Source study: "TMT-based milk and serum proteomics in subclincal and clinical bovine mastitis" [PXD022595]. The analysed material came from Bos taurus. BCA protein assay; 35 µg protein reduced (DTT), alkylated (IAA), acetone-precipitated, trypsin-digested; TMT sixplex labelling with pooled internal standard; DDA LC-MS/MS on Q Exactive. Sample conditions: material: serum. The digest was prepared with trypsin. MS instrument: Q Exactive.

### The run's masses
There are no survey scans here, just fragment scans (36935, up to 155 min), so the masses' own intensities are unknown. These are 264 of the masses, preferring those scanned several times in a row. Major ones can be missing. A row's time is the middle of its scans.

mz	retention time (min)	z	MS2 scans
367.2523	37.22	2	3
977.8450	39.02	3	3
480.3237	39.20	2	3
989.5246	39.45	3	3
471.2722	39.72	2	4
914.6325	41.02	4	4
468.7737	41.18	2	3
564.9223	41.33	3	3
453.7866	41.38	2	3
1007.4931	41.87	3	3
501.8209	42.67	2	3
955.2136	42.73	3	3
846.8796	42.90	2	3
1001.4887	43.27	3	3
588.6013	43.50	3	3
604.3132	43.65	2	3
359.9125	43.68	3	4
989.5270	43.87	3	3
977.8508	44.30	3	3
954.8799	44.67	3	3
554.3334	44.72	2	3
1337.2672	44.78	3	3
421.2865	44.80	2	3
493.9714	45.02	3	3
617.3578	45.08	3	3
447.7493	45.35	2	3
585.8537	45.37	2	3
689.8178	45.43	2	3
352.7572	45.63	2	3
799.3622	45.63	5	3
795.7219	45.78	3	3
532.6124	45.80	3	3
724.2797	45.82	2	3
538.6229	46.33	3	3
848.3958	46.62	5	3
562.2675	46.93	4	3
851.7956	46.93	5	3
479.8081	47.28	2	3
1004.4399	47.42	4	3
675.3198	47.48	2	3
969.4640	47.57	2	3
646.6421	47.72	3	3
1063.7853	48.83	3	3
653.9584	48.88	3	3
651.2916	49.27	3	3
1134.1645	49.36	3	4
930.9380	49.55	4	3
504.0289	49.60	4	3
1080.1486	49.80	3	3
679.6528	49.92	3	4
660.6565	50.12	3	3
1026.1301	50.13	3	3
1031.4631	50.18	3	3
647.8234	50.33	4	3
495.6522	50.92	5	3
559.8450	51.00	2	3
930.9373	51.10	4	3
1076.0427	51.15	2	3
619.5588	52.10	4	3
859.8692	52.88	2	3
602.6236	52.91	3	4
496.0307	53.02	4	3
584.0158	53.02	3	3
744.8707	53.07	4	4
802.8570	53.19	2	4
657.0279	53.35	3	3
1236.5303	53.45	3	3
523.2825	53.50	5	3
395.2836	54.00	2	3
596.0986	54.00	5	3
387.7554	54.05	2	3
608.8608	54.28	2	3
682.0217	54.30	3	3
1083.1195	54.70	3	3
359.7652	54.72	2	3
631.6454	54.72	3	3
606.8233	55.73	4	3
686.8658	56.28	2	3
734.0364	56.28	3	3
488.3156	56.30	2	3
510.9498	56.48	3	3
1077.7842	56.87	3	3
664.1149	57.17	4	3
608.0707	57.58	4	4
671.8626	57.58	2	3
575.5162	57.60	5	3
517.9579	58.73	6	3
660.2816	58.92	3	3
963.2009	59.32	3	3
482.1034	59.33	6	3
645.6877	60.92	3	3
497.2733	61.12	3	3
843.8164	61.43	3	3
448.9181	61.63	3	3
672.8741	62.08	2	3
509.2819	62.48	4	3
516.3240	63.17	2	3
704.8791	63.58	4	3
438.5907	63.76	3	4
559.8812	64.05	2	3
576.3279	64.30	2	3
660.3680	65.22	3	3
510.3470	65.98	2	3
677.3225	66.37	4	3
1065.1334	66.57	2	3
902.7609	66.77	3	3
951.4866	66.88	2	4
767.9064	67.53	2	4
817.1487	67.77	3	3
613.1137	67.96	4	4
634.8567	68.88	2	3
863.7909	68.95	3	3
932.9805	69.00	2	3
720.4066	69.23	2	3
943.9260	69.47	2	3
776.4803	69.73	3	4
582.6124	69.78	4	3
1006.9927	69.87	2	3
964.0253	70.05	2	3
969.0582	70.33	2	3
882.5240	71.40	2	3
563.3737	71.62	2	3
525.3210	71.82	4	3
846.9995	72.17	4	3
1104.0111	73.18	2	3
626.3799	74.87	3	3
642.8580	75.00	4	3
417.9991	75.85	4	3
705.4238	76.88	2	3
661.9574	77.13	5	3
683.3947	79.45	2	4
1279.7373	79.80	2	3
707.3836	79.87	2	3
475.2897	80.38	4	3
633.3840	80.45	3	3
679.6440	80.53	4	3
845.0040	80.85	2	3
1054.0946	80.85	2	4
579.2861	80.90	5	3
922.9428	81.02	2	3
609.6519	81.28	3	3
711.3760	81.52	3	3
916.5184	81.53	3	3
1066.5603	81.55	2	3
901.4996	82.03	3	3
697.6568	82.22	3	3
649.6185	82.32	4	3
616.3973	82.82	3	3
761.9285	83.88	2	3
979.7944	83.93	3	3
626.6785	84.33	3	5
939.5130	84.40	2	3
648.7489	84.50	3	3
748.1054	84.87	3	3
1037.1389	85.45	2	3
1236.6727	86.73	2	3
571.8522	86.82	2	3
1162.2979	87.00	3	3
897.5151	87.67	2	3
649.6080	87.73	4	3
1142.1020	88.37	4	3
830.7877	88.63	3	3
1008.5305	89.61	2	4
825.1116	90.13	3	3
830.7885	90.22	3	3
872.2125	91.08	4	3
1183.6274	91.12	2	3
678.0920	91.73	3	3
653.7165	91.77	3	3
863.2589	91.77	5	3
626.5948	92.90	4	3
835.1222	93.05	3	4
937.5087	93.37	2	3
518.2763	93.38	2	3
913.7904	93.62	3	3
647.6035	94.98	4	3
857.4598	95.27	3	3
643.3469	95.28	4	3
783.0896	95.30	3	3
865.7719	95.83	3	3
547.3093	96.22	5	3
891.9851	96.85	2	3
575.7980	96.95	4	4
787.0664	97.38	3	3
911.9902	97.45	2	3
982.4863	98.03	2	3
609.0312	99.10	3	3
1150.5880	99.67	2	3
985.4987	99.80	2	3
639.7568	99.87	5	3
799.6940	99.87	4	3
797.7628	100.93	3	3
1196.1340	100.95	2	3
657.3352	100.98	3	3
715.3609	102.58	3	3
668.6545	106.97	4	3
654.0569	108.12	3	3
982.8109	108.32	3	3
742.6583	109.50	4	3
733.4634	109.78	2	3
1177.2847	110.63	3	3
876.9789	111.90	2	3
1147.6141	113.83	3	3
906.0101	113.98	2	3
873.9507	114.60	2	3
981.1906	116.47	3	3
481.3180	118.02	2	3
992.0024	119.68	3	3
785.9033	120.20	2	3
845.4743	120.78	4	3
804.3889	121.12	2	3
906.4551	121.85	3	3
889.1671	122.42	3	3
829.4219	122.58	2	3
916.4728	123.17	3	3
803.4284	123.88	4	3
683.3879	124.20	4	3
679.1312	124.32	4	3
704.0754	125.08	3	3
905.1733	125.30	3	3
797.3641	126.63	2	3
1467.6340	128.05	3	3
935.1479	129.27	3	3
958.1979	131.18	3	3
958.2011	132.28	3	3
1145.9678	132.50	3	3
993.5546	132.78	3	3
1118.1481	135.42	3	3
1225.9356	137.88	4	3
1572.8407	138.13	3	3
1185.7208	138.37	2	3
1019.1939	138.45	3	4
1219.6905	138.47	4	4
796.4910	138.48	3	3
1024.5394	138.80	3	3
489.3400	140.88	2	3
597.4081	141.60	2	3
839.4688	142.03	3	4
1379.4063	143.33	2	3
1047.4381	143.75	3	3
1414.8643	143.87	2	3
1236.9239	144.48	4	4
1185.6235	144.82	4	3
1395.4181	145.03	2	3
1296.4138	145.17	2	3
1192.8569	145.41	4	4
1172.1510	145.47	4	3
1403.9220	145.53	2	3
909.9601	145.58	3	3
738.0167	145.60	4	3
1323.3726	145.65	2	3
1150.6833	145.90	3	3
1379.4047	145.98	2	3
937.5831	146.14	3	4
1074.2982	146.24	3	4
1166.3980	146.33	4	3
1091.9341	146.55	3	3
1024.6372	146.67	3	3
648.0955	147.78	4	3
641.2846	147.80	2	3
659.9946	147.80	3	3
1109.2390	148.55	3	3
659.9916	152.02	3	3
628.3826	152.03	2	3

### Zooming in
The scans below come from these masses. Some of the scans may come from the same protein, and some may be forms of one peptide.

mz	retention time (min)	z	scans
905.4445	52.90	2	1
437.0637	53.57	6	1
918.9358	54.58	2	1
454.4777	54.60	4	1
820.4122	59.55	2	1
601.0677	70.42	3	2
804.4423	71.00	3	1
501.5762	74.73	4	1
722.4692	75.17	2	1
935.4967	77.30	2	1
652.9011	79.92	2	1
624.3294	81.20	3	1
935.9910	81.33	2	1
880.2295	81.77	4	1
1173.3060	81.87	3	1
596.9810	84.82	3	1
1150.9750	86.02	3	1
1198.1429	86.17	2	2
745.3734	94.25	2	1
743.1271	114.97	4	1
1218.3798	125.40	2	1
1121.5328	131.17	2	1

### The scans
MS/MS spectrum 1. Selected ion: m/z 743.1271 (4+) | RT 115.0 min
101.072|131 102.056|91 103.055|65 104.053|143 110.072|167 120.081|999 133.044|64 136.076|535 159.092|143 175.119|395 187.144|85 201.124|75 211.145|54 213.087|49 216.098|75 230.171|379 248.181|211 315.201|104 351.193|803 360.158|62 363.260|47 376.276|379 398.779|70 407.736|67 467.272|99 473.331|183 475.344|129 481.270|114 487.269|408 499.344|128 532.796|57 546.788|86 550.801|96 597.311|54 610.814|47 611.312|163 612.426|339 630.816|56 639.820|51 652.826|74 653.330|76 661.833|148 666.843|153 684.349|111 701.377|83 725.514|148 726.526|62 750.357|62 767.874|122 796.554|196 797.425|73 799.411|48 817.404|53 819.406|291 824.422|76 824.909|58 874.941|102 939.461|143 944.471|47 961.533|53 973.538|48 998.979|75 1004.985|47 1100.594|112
Peptide candidates:
* (+229.16)-AREDIFMETLSDIMDYYK(+229.16)DR | 0.99
From: Zinc-alpha-2-glycoprotein (AZGP1, Q3ZCH5)
Matched peaks: {"175.119": "y1", "973.538": "y5", "487.269": "y5(2+)", "666.843": "y8(2+)", "767.874": "y10(2+)", "824.422": "y11(2+)", "874.941": "y12(2+)", "939.461": "y13(2+)", "1004.985": "y14(2+)", "701.377": "b4", "351.193": "b4(2+)", "407.736": "b5(2+)", "961.533": "b6", "481.270": "b6(2+)", "546.788": "b7(2+)", "611.312": "b8(2+)", "661.833": "b9(2+)", "819.406": "b12(2+)", "998.979": "b15(2+)", "315.201": "y3-H2O(2+)", "684.349": "b4-NH3", "652.826": "b9-H2O(2+)", "201.124": "internal LS", "360.158": "internal DIM", "102.056": "Imm-E", "104.053": "Imm-M", "120.081": "Imm-F", "136.076": "Imm-Y", "230.171": "cleaved tag", "653.330": "b9-H2O(2+)+i"}

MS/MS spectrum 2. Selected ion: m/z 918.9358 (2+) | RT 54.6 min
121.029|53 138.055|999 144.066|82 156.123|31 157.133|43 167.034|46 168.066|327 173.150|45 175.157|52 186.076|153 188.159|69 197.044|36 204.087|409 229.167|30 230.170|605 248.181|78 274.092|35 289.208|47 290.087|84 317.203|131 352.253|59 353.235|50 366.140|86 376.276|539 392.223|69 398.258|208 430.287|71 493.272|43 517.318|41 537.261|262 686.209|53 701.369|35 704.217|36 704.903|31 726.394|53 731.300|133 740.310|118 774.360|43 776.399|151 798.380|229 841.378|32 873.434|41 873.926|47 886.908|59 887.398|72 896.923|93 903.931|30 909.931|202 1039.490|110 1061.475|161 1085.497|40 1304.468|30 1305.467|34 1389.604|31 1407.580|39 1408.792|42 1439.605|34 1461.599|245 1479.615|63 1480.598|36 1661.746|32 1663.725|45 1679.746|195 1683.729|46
Peptide candidates:
* (+229.16)-SLSSGDTGEC(+57.02)TDK(+229.16) + a sodium ion in place of a proton (+21.982 Da) (site open) | 0.90
From: Kininogen-1 (KNG1, P01044) (or a close relative)
Matched peaks: {"376.276": "y1", "1061.475": "y7", "1407.580": "y11", "317.203": "b1", "430.287": "b2", "517.318": "b3", "776.399": "b6", "1085.497": "b9", "1461.599": "b12", "289.208": "a1", "909.931": "precursor-H2O(2+)", "230.170": "cleaved tag"}

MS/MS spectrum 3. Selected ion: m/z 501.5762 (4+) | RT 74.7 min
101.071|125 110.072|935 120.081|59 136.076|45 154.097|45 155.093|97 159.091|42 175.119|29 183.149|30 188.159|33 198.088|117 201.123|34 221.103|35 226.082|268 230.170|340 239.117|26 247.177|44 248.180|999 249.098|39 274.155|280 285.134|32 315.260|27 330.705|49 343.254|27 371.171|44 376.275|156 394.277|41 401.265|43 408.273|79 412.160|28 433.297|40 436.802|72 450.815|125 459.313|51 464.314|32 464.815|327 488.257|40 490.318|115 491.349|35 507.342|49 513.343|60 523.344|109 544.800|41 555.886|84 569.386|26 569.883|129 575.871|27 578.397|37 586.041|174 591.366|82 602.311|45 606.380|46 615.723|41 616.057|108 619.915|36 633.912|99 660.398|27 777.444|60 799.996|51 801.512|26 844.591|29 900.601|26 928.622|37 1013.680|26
Peptide candidates: no confident match

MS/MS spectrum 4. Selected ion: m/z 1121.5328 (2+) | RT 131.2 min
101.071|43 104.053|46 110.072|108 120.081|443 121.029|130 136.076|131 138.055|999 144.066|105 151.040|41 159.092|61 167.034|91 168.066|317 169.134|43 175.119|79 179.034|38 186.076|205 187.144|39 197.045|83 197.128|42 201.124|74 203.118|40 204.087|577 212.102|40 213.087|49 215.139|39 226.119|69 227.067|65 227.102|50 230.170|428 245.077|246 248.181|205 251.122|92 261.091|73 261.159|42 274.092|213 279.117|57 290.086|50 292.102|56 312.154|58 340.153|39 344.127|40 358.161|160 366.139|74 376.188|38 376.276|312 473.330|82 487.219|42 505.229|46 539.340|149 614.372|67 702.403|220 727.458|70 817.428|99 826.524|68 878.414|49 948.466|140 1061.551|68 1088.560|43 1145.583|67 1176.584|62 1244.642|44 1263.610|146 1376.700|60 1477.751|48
Peptide candidates:
* EDIFMETLSDIMDYYK(+229.16) | 0.99
From: Zinc-alpha-2-glycoprotein (AZGP1, Q3ZCH5)
Matched peaks: {"376.276": "y1", "539.340": "y2", "702.403": "y3", "817.428": "y4", "948.466": "y5", "1061.551": "y6", "1176.584": "y7", "1263.610": "y8", "1376.700": "y9", "1477.751": "y10", "245.077": "b2", "358.161": "b3", "505.229": "b4", "227.067": "b2-H2O", "340.153": "b3-H2O", "487.219": "b4-H2O", "376.188": "internal DIF", "104.053": "Imm-M", "120.081": "Imm-F", "136.076": "Imm-Y", "230.170": "cleaved tag"}

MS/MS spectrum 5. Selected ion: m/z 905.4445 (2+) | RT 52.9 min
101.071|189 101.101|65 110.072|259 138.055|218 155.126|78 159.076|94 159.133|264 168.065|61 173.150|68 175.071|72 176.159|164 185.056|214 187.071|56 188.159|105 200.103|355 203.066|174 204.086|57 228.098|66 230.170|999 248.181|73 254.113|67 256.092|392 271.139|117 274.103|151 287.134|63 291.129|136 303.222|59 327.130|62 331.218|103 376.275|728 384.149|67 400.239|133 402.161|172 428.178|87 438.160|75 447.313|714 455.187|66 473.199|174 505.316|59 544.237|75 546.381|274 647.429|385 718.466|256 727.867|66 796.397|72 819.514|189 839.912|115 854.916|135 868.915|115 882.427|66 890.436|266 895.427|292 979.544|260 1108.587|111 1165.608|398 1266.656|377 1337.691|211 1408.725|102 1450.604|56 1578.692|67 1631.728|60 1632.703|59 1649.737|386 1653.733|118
Peptide candidates:
* DSAQAATGEC(+57.02)TATVAK(+229.16) | 0.99
From: Kininogen-1 (KNG1, P01044)
Matched peaks: {"376.275": "y1", "447.313": "y2", "546.381": "y3", "647.429": "y4", "718.466": "y5", "819.514": "y6", "979.544": "y7", "1108.587": "y8", "1165.608": "y9", "1266.656": "y10", "1337.691": "y11", "1408.725": "y12", "203.066": "b2", "274.103": "b3", "402.161": "b4", "473.199": "b5", "544.237": "b6", "185.056": "b2-H2O", "256.092": "b3-H2O", "384.149": "b4-H2O", "455.187": "b5-H2O", "175.071": "a2", "159.076": "internal SA", "187.071": "internal GE", "200.103": "internal AQ", "271.139": "internal AQA", "287.134": "internal SAQ", "101.071": "Imm-Q", "230.170": "cleaved tag"}

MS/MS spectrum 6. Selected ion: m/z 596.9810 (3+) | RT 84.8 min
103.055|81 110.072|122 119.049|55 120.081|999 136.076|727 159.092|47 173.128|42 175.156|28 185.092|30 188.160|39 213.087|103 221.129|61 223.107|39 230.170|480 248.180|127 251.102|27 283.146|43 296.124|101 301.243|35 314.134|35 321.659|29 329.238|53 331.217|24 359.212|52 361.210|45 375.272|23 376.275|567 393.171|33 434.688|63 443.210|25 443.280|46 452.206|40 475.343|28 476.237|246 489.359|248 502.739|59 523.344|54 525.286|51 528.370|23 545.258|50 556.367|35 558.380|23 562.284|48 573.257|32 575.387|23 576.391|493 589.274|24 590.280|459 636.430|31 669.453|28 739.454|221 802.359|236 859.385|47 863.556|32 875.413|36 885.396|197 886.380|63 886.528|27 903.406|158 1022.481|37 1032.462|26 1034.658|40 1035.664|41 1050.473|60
Peptide candidates:
* (+229.16)-MDNPDTFYSLK(+229.16) | 0.99
From: Kininogen-1 (KNG1, P01044) (or a close relative)
Matched peaks: {"376.275": "y1", "489.359": "y2", "576.391": "y3", "739.454": "y4", "886.528": "y5", "361.210": "b1", "476.237": "b2", "590.280": "b3", "802.359": "b5", "903.406": "b6", "1050.473": "b7", "558.380": "y3-H2O", "573.257": "b3-NH3", "885.396": "b6-H2O", "886.380": "b6-NH3", "1032.462": "b7-H2O", "562.284": "a3", "875.413": "a6", "1022.481": "a7", "185.092": "internal PD-CO", "213.087": "internal PD", "223.107": "internal YS-CO", "251.102": "internal YS", "296.124": "internal PDT-H2O", "314.134": "internal PDT", "120.081": "Imm-F", "136.076": "Imm-Y", "230.170": "cleaved tag"}

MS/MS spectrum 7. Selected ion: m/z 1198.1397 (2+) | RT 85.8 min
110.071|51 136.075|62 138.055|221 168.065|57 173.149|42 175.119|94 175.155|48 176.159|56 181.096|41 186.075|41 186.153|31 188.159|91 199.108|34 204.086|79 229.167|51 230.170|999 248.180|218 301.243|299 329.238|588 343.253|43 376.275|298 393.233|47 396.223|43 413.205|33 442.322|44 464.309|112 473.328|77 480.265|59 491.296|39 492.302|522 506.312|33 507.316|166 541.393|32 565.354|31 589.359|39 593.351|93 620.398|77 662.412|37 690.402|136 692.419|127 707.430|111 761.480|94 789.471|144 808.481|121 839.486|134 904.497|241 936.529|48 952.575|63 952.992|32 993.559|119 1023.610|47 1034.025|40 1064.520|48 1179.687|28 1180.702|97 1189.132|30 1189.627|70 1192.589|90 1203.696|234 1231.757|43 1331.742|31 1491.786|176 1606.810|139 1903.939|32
Peptide candidates:
* (+229.16)-VYPTVN(+0.98)C(+57.02)QPLGQTSLMK(+229.16) | 0.99
From: Kininogen-1 (KNG1, P01044) (or a close relative)
Matched peaks: {"376.275": "y1", "507.316": "y2", "620.398": "y3", "707.430": "y4", "808.481": "y5", "936.529": "y6", "993.559": "y7", "1203.696": "y9", "1491.786": "y11", "1606.810": "y12", "1034.025": "y16(2+)", "329.238": "b1", "492.302": "b2", "589.359": "b3", "690.402": "b4", "789.471": "b5", "904.497": "b6", "1064.520": "b7", "1192.589": "b8", "593.351": "y9-H2O(2+)", "301.243": "a1", "464.309": "a2", "761.480": "a5", "1189.132": "precursor-H2O(2+)", "1189.627": "precursor-NH3(2+)", "181.096": "internal PT-H2O", "199.108": "internal PT", "396.223": "internal QPLG", "413.205": "internal PTVN(+0.98)", "136.075": "Imm-Y", "230.170": "cleaved tag"}

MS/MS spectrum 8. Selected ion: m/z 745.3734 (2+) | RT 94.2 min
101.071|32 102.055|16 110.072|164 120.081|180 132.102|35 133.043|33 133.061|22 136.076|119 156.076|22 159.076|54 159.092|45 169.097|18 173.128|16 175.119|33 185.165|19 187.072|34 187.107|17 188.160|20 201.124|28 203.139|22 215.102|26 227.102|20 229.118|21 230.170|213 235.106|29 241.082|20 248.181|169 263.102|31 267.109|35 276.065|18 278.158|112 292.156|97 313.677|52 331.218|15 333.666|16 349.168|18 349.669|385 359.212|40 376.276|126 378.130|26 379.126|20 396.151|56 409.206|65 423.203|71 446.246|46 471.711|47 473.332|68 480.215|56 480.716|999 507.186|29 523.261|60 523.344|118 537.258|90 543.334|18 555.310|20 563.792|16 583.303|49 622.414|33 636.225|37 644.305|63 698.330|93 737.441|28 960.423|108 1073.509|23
Peptide candidates:
* (+229.16)-ESHDFDLVDAL | 0.99
From: Kininogen-1 (KNG1, P01044) (or a close relative)
Matched peaks: {"132.102": "y1", "203.139": "y2", "359.212": "b1", "446.246": "b2", "583.303": "b3", "698.330": "b4", "423.203": "b5(2+)", "960.423": "b6", "480.716": "b6(2+)", "1073.509": "b7", "537.258": "b7(2+)", "644.305": "b9(2+)", "471.711": "b6-H2O(2+)", "331.218": "a1", "555.310": "a3", "159.076": "internal DA-CO", "187.072": "internal DA", "187.107": "internal VD-CO", "201.124": "internal DL-CO", "215.102": "internal VD", "229.118": "internal DL", "235.106": "internal DF-CO", "263.102": "internal DF", "378.130": "internal DFD", "102.055": "Imm-E", "110.072": "Imm-H", "120.081": "Imm-F", "230.170": "cleaved tag"}

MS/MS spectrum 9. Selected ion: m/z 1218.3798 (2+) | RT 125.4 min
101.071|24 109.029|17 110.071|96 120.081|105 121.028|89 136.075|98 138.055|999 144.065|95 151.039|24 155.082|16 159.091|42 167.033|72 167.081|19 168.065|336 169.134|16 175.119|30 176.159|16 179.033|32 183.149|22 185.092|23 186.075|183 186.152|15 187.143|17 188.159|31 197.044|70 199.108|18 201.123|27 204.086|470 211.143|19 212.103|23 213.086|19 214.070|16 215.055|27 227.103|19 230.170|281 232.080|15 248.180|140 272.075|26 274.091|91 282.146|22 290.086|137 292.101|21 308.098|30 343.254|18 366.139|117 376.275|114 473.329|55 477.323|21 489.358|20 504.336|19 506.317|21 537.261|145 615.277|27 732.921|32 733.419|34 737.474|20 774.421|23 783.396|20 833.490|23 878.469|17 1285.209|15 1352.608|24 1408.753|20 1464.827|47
Peptide candidates: no reliable match

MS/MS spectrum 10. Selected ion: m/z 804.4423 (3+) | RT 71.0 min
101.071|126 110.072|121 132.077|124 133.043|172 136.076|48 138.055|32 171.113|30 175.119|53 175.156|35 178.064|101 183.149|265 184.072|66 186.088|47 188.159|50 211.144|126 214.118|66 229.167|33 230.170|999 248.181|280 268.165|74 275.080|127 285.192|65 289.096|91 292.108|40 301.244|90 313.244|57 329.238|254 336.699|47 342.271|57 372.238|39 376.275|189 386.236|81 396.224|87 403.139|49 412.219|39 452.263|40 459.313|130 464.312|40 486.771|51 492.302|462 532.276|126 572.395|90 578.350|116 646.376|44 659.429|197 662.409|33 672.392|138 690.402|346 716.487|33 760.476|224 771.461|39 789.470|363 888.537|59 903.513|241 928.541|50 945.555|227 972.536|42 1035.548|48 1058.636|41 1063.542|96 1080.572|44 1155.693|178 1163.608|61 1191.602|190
Peptide candidates:
* (+229.16)-VYPTVNC(+57.02)QPLGQTSLM(+15.99)K(+229.16) selected as M+1 | 0.85
From: Kininogen-1 (KNG1, P01044) (or a close relative)
Matched peaks: {"376.275": "y1", "329.238": "b1", "492.302": "b2", "690.402": "b4", "789.470": "b5", "903.513": "b6", "1063.542": "b7", "1191.602": "b8", "459.313": "y2-CH4SO", "572.395": "y3-CH4SO", "659.429": "y4-CH4SO", "760.476": "y5-CH4SO", "888.537": "y6-CH4SO", "945.555": "y7-CH4SO", "1058.636": "y8-CH4SO", "1155.693": "y9-CH4SO", "672.392": "b4-H2O", "771.461": "b5-H2O", "301.244": "a1", "464.312": "a2", "662.409": "a4", "1035.548": "a7", "1163.608": "a8", "268.165": "internal PLG", "396.224": "internal QPLG", "403.139": "internal NC(+57.02)Q", "412.219": "internal PTVN", "101.071": "Imm-Q", "133.043": "Imm-C(cam)", "136.076": "Imm-Y", "230.170": "cleaved tag"}

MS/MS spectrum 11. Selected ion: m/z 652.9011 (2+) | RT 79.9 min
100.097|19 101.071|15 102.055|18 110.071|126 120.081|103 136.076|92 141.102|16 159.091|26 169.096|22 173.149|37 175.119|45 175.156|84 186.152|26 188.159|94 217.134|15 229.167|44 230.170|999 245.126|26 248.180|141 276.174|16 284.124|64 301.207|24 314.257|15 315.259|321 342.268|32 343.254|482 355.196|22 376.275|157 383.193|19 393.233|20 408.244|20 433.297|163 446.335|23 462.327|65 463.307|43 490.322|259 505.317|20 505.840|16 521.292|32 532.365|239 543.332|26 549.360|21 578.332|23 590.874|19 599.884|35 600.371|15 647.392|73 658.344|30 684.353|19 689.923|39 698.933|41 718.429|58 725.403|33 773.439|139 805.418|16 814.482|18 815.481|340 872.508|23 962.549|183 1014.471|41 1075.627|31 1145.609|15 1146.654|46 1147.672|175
Peptide candidates:
* (+229.16)-IFPADVGK(+229.16) | 0.99
From: Sushi domain-containing protein (LOC519737, A0A3Q1LSC6)
Matched peaks: {"376.275": "y1", "433.297": "y2", "532.365": "y3", "647.392": "y4", "718.429": "y5", "815.481": "y6", "408.244": "y6(2+)", "962.549": "y7", "343.254": "b1", "490.322": "b2", "773.439": "b5", "872.508": "b6", "315.259": "a1", "462.327": "a2", "141.102": "internal PA-CO", "169.096": "internal PA", "217.134": "internal FP-CO", "245.126": "internal FP", "284.124": "internal PAD", "383.193": "internal PADV", "120.081": "Imm-F", "230.170": "cleaved tag"}

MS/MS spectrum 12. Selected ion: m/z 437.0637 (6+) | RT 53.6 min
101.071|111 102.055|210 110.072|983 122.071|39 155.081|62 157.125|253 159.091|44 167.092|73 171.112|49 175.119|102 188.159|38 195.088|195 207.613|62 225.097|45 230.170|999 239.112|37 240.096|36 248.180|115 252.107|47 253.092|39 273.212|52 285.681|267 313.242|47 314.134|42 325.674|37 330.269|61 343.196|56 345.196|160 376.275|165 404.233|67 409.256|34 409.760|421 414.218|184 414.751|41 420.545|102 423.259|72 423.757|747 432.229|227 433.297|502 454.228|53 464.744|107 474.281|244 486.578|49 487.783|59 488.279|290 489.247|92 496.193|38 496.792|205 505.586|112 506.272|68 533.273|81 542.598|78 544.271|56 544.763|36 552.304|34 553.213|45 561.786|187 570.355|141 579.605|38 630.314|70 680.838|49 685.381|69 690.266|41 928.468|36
Peptide candidates:
* (+229.16)-DSGK(+229.16)EQGPTHGHGWDHGK(+229.16) | 0.99
From: Kininogen-1 (KNG1, P01044) (or a close relative)
Matched peaks: {"376.275": "y1", "433.297": "y2", "570.355": "y3", "285.681": "y3(2+)", "685.381": "y4", "343.196": "y4(2+)", "464.744": "y6(2+)", "533.273": "y7(2+)", "561.786": "y8(2+)", "630.314": "y9(2+)", "420.545": "y9(3+)", "680.838": "y10(2+)", "454.228": "y10(3+)", "486.578": "y11(3+)", "505.586": "y12(3+)", "345.196": "b1", "432.229": "b2", "489.247": "b3", "423.757": "b4(2+)", "488.279": "b5(2+)", "552.304": "b6(2+)", "414.218": "b2-H2O", "414.751": "b4-H2O(2+)", "404.233": "a2", "155.081": "internal GP", "167.092": "internal HG-CO", "195.088": "internal HG", "225.097": "internal DH-CO", "239.112": "internal TH", "252.107": "internal GHG", "253.092": "internal DH", "496.193": "internal HGWD", "101.071": "Imm-Q", "102.055": "Imm-E", "110.072": "Imm-H", "159.091": "Imm-W", "230.170": "cleaved tag"}

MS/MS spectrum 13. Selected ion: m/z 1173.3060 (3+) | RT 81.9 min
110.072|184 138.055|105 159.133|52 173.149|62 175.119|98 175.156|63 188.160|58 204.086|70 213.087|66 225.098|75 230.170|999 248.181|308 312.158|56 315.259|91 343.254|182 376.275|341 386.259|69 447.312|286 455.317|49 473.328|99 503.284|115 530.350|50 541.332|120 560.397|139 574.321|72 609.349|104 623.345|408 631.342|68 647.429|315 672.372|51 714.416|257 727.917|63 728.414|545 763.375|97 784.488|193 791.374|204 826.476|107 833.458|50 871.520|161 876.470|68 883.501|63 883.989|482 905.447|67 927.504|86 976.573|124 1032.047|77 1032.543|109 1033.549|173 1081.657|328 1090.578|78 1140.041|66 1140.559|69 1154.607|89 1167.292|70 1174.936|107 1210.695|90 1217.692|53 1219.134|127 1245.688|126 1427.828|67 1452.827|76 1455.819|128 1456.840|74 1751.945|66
Peptide candidates:
* (+229.16)-LC(+57.02)AGC(+57.02)PK(+229.16)PIPVDSPDLEEPLSHSIAK(+229.16) | 0.99
From: Kininogen-1 (KNG1, P01044)
Matched peaks: {"376.275": "y1", "447.312": "y2", "560.397": "y3", "647.429": "y4", "784.488": "y5", "871.520": "y6", "1081.657": "y8", "541.332": "y8(2+)", "1210.695": "y9", "1452.827": "y11", "1751.945": "y14", "876.470": "y14(2+)", "1032.047": "y17(2+)", "343.254": "b1", "503.284": "b2", "574.321": "b3", "631.342": "b4", "791.374": "b5", "1245.688": "b7", "623.345": "b7(2+)", "1455.819": "b9", "728.414": "b9(2+)", "826.476": "b11(2+)", "883.989": "b12(2+)", "927.504": "b13(2+)", "1033.549": "b15(2+)", "1154.607": "b17(2+)", "1219.134": "b18(2+)", "315.259": "a1", "763.375": "a5", "1217.692": "a7", "1427.828": "a9", "1167.292": "precursor-H2O(3+)", "213.087": "internal PD", "225.098": "internal SH", "312.158": "internal PVD", "455.317": "internal PK(+229.16)", "672.372": "internal GC(+57.02)PK(+229.16)", "110.072": "Imm-H", "230.170": "cleaved tag", "1032.543": "y17(2+)+i"}

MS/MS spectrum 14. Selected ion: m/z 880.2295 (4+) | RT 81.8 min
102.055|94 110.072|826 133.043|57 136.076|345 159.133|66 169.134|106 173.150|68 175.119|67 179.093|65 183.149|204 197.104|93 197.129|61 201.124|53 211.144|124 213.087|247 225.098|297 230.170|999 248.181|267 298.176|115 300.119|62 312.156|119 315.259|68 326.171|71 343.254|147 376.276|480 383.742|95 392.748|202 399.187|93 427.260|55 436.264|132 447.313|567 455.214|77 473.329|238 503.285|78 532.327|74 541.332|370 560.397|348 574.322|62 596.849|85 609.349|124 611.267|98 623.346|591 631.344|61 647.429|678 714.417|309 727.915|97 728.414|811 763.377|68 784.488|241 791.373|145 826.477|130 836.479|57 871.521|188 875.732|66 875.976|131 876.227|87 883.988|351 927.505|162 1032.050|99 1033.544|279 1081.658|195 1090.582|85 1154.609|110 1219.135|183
Same neutral mass as scan 13, in a different charge state and at about the same time. Recurring here: that scan's y2, y3, y4, y5, y6, y8, y8(2+) and y17(2+).
Peptide candidates:
* (+229.16)-LC(+57.02)AGC(+57.02)PK(+229.16)PIPVDSPDLEEPLSHSIAK(+229.16) | 0.99
From: Kininogen-1 (KNG1, P01044)
Matched peaks: {"376.276": "y1", "447.313": "y2", "560.397": "y3", "647.429": "y4", "784.488": "y5", "392.748": "y5(2+)", "871.521": "y6", "436.264": "y6(2+)", "1081.658": "y8", "541.332": "y8(2+)", "1032.050": "y17(2+)", "343.254": "b1", "503.285": "b2", "574.322": "b3", "631.344": "b4", "791.373": "b5", "623.346": "b7(2+)", "728.414": "b9(2+)", "826.477": "b11(2+)", "883.988": "b12(2+)", "927.505": "b13(2+)", "1033.544": "b15(2+)", "1154.609": "b17(2+)", "1219.135": "b18(2+)", "383.742": "y5-H2O(2+)", "427.260": "y6-H2O(2+)", "532.327": "y8-H2O(2+)", "596.849": "y9-H2O(2+)", "315.259": "a1", "763.377": "a5", "875.732": "precursor-H2O(4+)", "875.976": "precursor-NH3(4+)", "169.134": "internal PV-CO", "183.149": "internal PI-CO", "197.104": "internal SH-CO", "197.129": "internal PV", "201.124": "internal LS", "211.144": "internal PI", "213.087": "internal PD", "225.098": "internal SH", "298.176": "internal PLS", "300.119": "internal DSP", "312.156": "internal PVD", "326.171": "internal PDL", "399.187": "internal PVDS", "455.214": "internal PDLE", "611.267": "internal PVDSPD", "102.055": "Imm-E", "110.072": "Imm-H", "133.043": "Imm-C(cam)", "230.170": "cleaved tag", "876.227": "precursor-NH3(4+)+i"}

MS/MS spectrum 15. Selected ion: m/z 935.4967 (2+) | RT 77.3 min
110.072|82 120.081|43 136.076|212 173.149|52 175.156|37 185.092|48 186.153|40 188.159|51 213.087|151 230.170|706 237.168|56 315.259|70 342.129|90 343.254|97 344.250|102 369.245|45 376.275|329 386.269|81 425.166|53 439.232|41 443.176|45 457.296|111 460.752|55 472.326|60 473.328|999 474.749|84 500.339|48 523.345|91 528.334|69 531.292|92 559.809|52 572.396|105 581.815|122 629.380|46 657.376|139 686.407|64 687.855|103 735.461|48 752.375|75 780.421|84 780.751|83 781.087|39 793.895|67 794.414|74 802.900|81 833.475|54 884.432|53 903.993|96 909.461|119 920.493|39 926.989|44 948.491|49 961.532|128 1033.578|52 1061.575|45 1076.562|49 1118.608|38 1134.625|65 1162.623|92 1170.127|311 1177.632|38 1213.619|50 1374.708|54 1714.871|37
Peptide candidates:
* (+229.16)-LNAEHDGAFYFK(+229.16) | 0.99
From: Kininogen-1 (KNG1, P01044)
Matched peaks: {"376.275": "y1", "523.345": "y2", "686.407": "y3", "833.475": "y4", "961.532": "y6", "1076.562": "y7", "1213.619": "y8", "343.254": "b1", "457.296": "b2", "528.334": "b3", "657.376": "b4", "909.461": "b6", "315.259": "a1", "500.339": "a3", "629.380": "a4", "926.989": "precursor-NH3(2+)", "110.072": "Imm-H", "120.081": "Imm-F", "136.076": "Imm-Y", "230.170": "cleaved tag"}

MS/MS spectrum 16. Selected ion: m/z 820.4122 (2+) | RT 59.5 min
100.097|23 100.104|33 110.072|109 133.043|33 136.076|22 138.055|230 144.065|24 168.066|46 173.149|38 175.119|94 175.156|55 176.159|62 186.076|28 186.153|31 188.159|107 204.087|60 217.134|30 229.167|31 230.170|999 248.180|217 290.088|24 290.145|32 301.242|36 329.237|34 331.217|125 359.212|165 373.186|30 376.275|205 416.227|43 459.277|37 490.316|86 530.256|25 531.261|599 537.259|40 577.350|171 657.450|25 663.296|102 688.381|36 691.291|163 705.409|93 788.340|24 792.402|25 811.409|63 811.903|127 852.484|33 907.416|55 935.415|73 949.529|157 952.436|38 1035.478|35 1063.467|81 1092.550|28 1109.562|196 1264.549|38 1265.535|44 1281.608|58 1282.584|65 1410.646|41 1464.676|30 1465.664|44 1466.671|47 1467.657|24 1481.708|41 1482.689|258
Peptide candidates:
* (+229.16)-EGDC(+57.02)PFQSNK(+229.16) | 0.99
From: Kininogen-1 (KNG1, P01044) (or a close relative)
Matched peaks: {"376.275": "y1", "490.316": "y2", "577.350": "y3", "705.409": "y4", "852.484": "y5", "949.529": "y6", "1109.562": "y7", "1281.608": "y9", "359.212": "b1", "531.261": "b3", "691.291": "b4", "788.340": "b5", "935.415": "b6", "1063.467": "b7", "1264.549": "b9", "688.381": "y4-NH3", "331.217": "a1", "663.296": "a4", "907.416": "a6", "1035.478": "a7", "811.409": "precursor-H2O(2+)", "811.903": "precursor-NH3(2+)", "373.186": "internal PFQ", "133.043": "Imm-C(cam)", "230.170": "cleaved tag"}

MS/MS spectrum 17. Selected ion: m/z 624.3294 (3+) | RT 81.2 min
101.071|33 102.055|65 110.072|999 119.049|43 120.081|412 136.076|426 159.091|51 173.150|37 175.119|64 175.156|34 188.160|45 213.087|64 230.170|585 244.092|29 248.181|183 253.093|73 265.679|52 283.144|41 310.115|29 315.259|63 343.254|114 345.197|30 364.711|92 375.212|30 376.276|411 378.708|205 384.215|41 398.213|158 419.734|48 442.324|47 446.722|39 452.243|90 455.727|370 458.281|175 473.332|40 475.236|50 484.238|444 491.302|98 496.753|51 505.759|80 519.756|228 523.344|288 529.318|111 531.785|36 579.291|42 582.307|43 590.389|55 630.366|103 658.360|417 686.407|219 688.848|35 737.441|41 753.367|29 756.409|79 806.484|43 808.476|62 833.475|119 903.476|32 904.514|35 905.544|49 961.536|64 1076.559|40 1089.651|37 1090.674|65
Relative to scan 15, the neutral mass is about 0.99 Da heavier. Shared peaks include that scan's b1, y1, y2, y3, y4, y6 and y7. Shifted by that mass: scan 15's b2 to 458.281, b3 to 529.318, b4 to 658.360.
Peptide candidates:
* (+229.16)-LN(+0.98)AEHDGAFYFK(+229.16) | 0.99
From: Kininogen-1 (KNG1, P01044)
Matched peaks: {"376.276": "y1", "523.344": "y2", "686.407": "y3", "833.475": "y4", "904.514": "y5", "961.536": "y6", "1076.559": "y7", "343.254": "b1", "458.281": "b2", "529.318": "b3", "658.360": "b4", "398.213": "b5(2+)", "455.727": "b6(2+)", "484.238": "b7(2+)", "519.756": "b8(2+)", "446.722": "b6-H2O(2+)", "475.236": "b7-H2O(2+)", "315.259": "a1", "630.366": "a4", "244.092": "internal DGA", "253.093": "internal HD", "310.115": "internal HDG", "102.055": "Imm-E", "110.072": "Imm-H", "120.081": "Imm-F", "136.076": "Imm-Y", "230.170": "cleaved tag"}

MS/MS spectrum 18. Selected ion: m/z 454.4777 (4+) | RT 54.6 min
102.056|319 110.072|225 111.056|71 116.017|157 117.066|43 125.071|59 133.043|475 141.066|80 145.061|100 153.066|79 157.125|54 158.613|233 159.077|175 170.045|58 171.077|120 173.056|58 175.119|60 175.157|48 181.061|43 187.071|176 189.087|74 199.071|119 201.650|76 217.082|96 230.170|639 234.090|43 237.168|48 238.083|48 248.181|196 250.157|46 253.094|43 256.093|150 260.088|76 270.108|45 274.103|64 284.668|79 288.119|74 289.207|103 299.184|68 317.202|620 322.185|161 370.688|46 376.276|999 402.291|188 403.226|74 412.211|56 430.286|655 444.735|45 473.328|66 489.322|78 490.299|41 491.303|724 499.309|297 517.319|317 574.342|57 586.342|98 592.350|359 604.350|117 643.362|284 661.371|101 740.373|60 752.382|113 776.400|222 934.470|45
Compared with scan 2, this peptide measures about 21.98 Da lighter. Recurring here: scan 2's b1, b2, b3, b6 and y1.
Peptide candidates:
* (+229.16)-SLSSGDTGEC(+57.02)TDK(+229.16) | 0.99
From: Kininogen-1 (KNG1, P01044) (or a close relative)
Matched peaks: {"376.276": "y1", "491.303": "y2", "592.350": "y3", "752.382": "y4", "317.202": "b1", "430.286": "b2", "517.319": "b3", "604.350": "b4", "661.371": "b5", "776.400": "b6", "934.470": "b8", "574.342": "y3-H2O", "499.309": "b3-H2O", "586.342": "b4-H2O", "643.362": "b5-H2O", "289.207": "a1", "402.291": "a2", "489.322": "a3", "117.066": "internal SG-CO", "141.066": "internal TG-H2O", "145.061": "internal SG", "159.077": "internal TG", "173.056": "internal GD", "187.071": "internal GE", "189.087": "internal DT-CO", "199.071": "internal DT-H2O", "217.082": "internal DT", "256.093": "internal GDT-H2O", "260.088": "internal SGD", "270.108": "internal TGE-H2O", "274.103": "internal GDT", "288.119": "internal TGE", "102.056": "Imm-E", "133.043": "Imm-C(cam)", "230.170": "cleaved tag"}

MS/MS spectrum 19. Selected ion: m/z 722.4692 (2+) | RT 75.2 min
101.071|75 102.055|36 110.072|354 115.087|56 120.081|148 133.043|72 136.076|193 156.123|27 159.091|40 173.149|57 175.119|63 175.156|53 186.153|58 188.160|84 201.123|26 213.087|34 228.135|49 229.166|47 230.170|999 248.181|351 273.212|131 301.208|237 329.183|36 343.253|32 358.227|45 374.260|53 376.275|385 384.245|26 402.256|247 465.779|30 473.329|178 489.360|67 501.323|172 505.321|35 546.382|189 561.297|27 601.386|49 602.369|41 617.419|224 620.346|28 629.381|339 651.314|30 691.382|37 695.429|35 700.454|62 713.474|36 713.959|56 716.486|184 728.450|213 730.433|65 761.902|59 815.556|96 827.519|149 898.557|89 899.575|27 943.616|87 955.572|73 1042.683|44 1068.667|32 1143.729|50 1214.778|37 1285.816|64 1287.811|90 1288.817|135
Peptide candidates:
* (+229.16)-ATVQVVAGLK(+229.16) | 0.99
From: Kininogen-1 (KNG1, P01044)
Matched peaks: {"376.275": "y1", "489.360": "y2", "546.382": "y3", "617.419": "y4", "716.486": "y5", "815.556": "y6", "943.616": "y7", "1042.683": "y8", "1143.729": "y9", "301.208": "b1", "402.256": "b2", "501.323": "b3", "629.381": "b4", "728.450": "b5", "827.519": "b6", "898.557": "b7", "955.572": "b8", "1068.667": "b9", "384.245": "b2-H2O", "273.212": "a1", "374.260": "a2", "473.329": "a3", "601.386": "a4", "700.454": "a5", "713.959": "precursor-NH3(2+)", "201.123": "internal TV", "228.135": "internal VQ", "329.183": "internal TVQ", "101.071": "Imm-Q", "230.170": "cleaved tag"}

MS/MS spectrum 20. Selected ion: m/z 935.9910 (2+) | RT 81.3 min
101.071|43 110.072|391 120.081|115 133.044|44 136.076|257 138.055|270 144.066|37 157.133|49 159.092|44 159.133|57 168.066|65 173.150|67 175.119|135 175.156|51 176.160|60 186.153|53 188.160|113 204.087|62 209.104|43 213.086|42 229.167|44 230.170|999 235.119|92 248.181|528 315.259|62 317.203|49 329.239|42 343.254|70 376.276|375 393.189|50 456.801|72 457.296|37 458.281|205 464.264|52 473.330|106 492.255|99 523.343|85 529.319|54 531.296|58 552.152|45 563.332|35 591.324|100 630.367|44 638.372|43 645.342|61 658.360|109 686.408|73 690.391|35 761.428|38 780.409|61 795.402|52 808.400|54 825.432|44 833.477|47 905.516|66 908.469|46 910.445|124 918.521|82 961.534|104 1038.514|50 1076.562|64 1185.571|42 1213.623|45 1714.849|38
The same neutral mass as scan 17, at another charge and at about the same time. Recurring here: scan 17's b3, b4, y1, y2, y3, y4, y6 and y7.
Peptide candidates:
* (+229.16)-LN(+0.98)AEHDGAFYFK(+229.16) | 0.99
From: Kininogen-1 (KNG1, P01044)
Matched peaks: {"376.276": "y1", "523.343": "y2", "686.408": "y3", "833.477": "y4", "961.534": "y6", "1076.562": "y7", "1213.623": "y8", "343.254": "b1", "458.281": "b2", "529.319": "b3", "658.360": "b4", "910.445": "b6", "1038.514": "b8", "1185.571": "b9", "315.259": "a1", "630.367": "a4", "110.072": "Imm-H", "120.081": "Imm-F", "136.076": "Imm-Y", "230.170": "cleaved tag"}

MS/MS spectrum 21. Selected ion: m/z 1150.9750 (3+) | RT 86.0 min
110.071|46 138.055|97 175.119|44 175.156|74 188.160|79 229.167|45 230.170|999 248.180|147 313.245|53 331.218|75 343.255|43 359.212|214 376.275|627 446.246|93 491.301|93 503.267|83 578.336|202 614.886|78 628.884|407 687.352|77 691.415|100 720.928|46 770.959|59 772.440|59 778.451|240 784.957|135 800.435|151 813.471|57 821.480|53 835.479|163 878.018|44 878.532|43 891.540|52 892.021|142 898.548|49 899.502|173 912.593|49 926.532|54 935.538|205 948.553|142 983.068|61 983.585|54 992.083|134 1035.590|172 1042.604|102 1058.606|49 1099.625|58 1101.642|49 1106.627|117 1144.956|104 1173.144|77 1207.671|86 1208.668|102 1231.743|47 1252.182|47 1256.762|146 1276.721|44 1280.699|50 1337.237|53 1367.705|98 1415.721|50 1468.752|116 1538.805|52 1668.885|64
Peptide candidates:
* (+229.16)-ESGPSLVK(+229.16)PSQTLSLTC(+57.02)TASGLSLSDK(+229.16) | 0.75
Matched peaks: {"376.275": "y1", "491.301": "y2", "578.336": "y3", "691.415": "y4", "778.451": "y5", "891.540": "y6", "948.553": "y7", "1035.590": "y8", "1106.627": "y9", "1207.671": "y10", "1367.705": "y11", "1468.752": "y12", "1668.885": "y14", "359.212": "b1", "446.246": "b2", "503.267": "b3", "687.352": "b5", "800.435": "b6", "899.502": "b7", "1256.762": "b8", "628.884": "b8(2+)", "720.928": "b10(2+)", "784.957": "b11(2+)", "835.479": "b12(2+)", "892.021": "b13(2+)", "935.538": "b14(2+)", "992.083": "b15(2+)", "1042.604": "b16(2+)", "1173.144": "b18(2+)", "1208.668": "b19(2+)", "1252.182": "b20(2+)", "1280.699": "b21(2+)", "1337.237": "b22(2+)", "926.532": "b14-H2O(2+)", "983.068": "b15-H2O(2+)", "331.218": "a1", "772.440": "a6", "1144.956": "precursor-H2O(3+)", "230.170": "cleaved tag"}

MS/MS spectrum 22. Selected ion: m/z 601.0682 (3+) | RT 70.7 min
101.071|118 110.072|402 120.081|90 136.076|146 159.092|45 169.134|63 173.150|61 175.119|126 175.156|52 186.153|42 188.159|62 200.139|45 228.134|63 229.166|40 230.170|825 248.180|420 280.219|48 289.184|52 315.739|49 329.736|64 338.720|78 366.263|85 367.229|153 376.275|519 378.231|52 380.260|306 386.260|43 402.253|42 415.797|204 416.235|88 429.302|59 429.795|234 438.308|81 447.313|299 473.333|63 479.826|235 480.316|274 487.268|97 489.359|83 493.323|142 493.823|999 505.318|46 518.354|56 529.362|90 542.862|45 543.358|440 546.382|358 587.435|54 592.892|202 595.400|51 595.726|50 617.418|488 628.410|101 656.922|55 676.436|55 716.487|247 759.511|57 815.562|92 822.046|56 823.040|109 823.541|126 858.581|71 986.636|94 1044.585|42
Against scan 19, this peptide measures about 357.26 Da heavier. Shared peaks include scan 19's y1, y2, y3, y4, y5 and y6. Shifted by that mass: that scan's b2 to 759.511 (b3 here), b3 to 858.581 (b4 here), b4 to 986.636 (b5 here).
Peptide candidates:
* (+229.16)-K(+229.16)ATVQVVAGLK(+229.16) | 0.99
From: Kininogen-1 (KNG1, P01044)
Matched peaks: {"376.275": "y1", "489.359": "y2", "546.382": "y3", "617.418": "y4", "716.487": "y5", "815.562": "y6", "329.736": "b2(2+)", "759.511": "b3", "380.260": "b3(2+)", "858.581": "b4", "429.795": "b4(2+)", "986.636": "b5", "493.823": "b5(2+)", "543.358": "b6(2+)", "592.892": "b7(2+)", "628.410": "b8(2+)", "656.922": "b9(2+)", "200.139": "internal VQ-CO", "228.134": "internal VQ", "101.071": "Imm-Q", "230.170": "cleaved tag"}

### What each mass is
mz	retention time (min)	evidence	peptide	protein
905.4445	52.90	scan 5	DSAQAATGEC(+57.02)TATVAK(+229.16)	KNG1
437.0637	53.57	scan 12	(+229.16)-DSGK(+229.16)EQGPTHGHGWDHGK(+229.16)	KNG1 (or a close relative)
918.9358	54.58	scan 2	(+229.16)-SLSSGDTGEC(+57.02)TDK(+229.16), carrying a sodium ion in place of a proton (+21.982 Da) at an undetermined site	KNG1 (or a close relative)
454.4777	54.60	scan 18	(+229.16)-SLSSGDTGEC(+57.02)TDK(+229.16)	KNG1 (or a close relative)
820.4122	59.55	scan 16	(+229.16)-EGDC(+57.02)PFQSNK(+229.16)	KNG1 (or a close relative)
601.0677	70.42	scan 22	(+229.16)-K(+229.16)ATVQVVAGLK(+229.16)	KNG1
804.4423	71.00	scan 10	(+229.16)-VYPTVNC(+57.02)QPLGQTSLM(+15.99)K(+229.16) selected as M+1	KNG1 (or a close relative)
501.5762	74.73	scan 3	unassigned	-
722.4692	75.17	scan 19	(+229.16)-ATVQVVAGLK(+229.16)	KNG1
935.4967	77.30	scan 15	(+229.16)-LNAEHDGAFYFK(+229.16)	KNG1
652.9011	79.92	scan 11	(+229.16)-IFPADVGK(+229.16)	Sushi domain-containing protein (A0A3Q1LSC6)
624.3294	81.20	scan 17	(+229.16)-LN(+0.98)AEHDGAFYFK(+229.16)	KNG1
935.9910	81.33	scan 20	(+229.16)-LN(+0.98)AEHDGAFYFK(+229.16)	KNG1
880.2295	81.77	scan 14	(+229.16)-LC(+57.02)AGC(+57.02)PK(+229.16)PIPVDSPDLEEPLSHSIAK(+229.16)	KNG1
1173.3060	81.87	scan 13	(+229.16)-LC(+57.02)AGC(+57.02)PK(+229.16)PIPVDSPDLEEPLSHSIAK(+229.16)	KNG1
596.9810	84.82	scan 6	(+229.16)-MDNPDTFYSLK(+229.16)	KNG1 (or a close relative)
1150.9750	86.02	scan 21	(+229.16)-ESGPSLVK(+229.16)PSQTLSLTC(+57.02)TASGLSLSDK(+229.16) (uncertain)	-
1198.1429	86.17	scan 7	(+229.16)-VYPTVN(+0.98)C(+57.02)QPLGQTSLMK(+229.16)	KNG1 (or a close relative)
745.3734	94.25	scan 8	(+229.16)-ESHDFDLVDAL	KNG1 (or a close relative)
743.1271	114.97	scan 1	(+229.16)-AREDIFMETLSDIMDYYK(+229.16)DR	AZGP1
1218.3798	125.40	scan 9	unassigned	-
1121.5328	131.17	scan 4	EDIFMETLSDIMDYYK(+229.16)	AZGP1

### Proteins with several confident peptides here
- Scans 1 and 4: 2 peptides of Zinc-alpha-2-glycoprotein (AZGP1, Q3ZCH5). These scans cover residues 89-108 of its 299 residues.
- Scans 2, 5, 6, 7, 8, 10, 12, 13, 14, 15, 16, 17, 18, 19, 20 and 22: 11 peptides of Kininogen-1 (KNG1, P01044). These scans cover residues 64-74, 79-88, 97-112, 219-231, 262-299, 305-315, 363-379, 417-434 and 610-620 of its 621 residues. 6 of the peptides could also come from a close relative.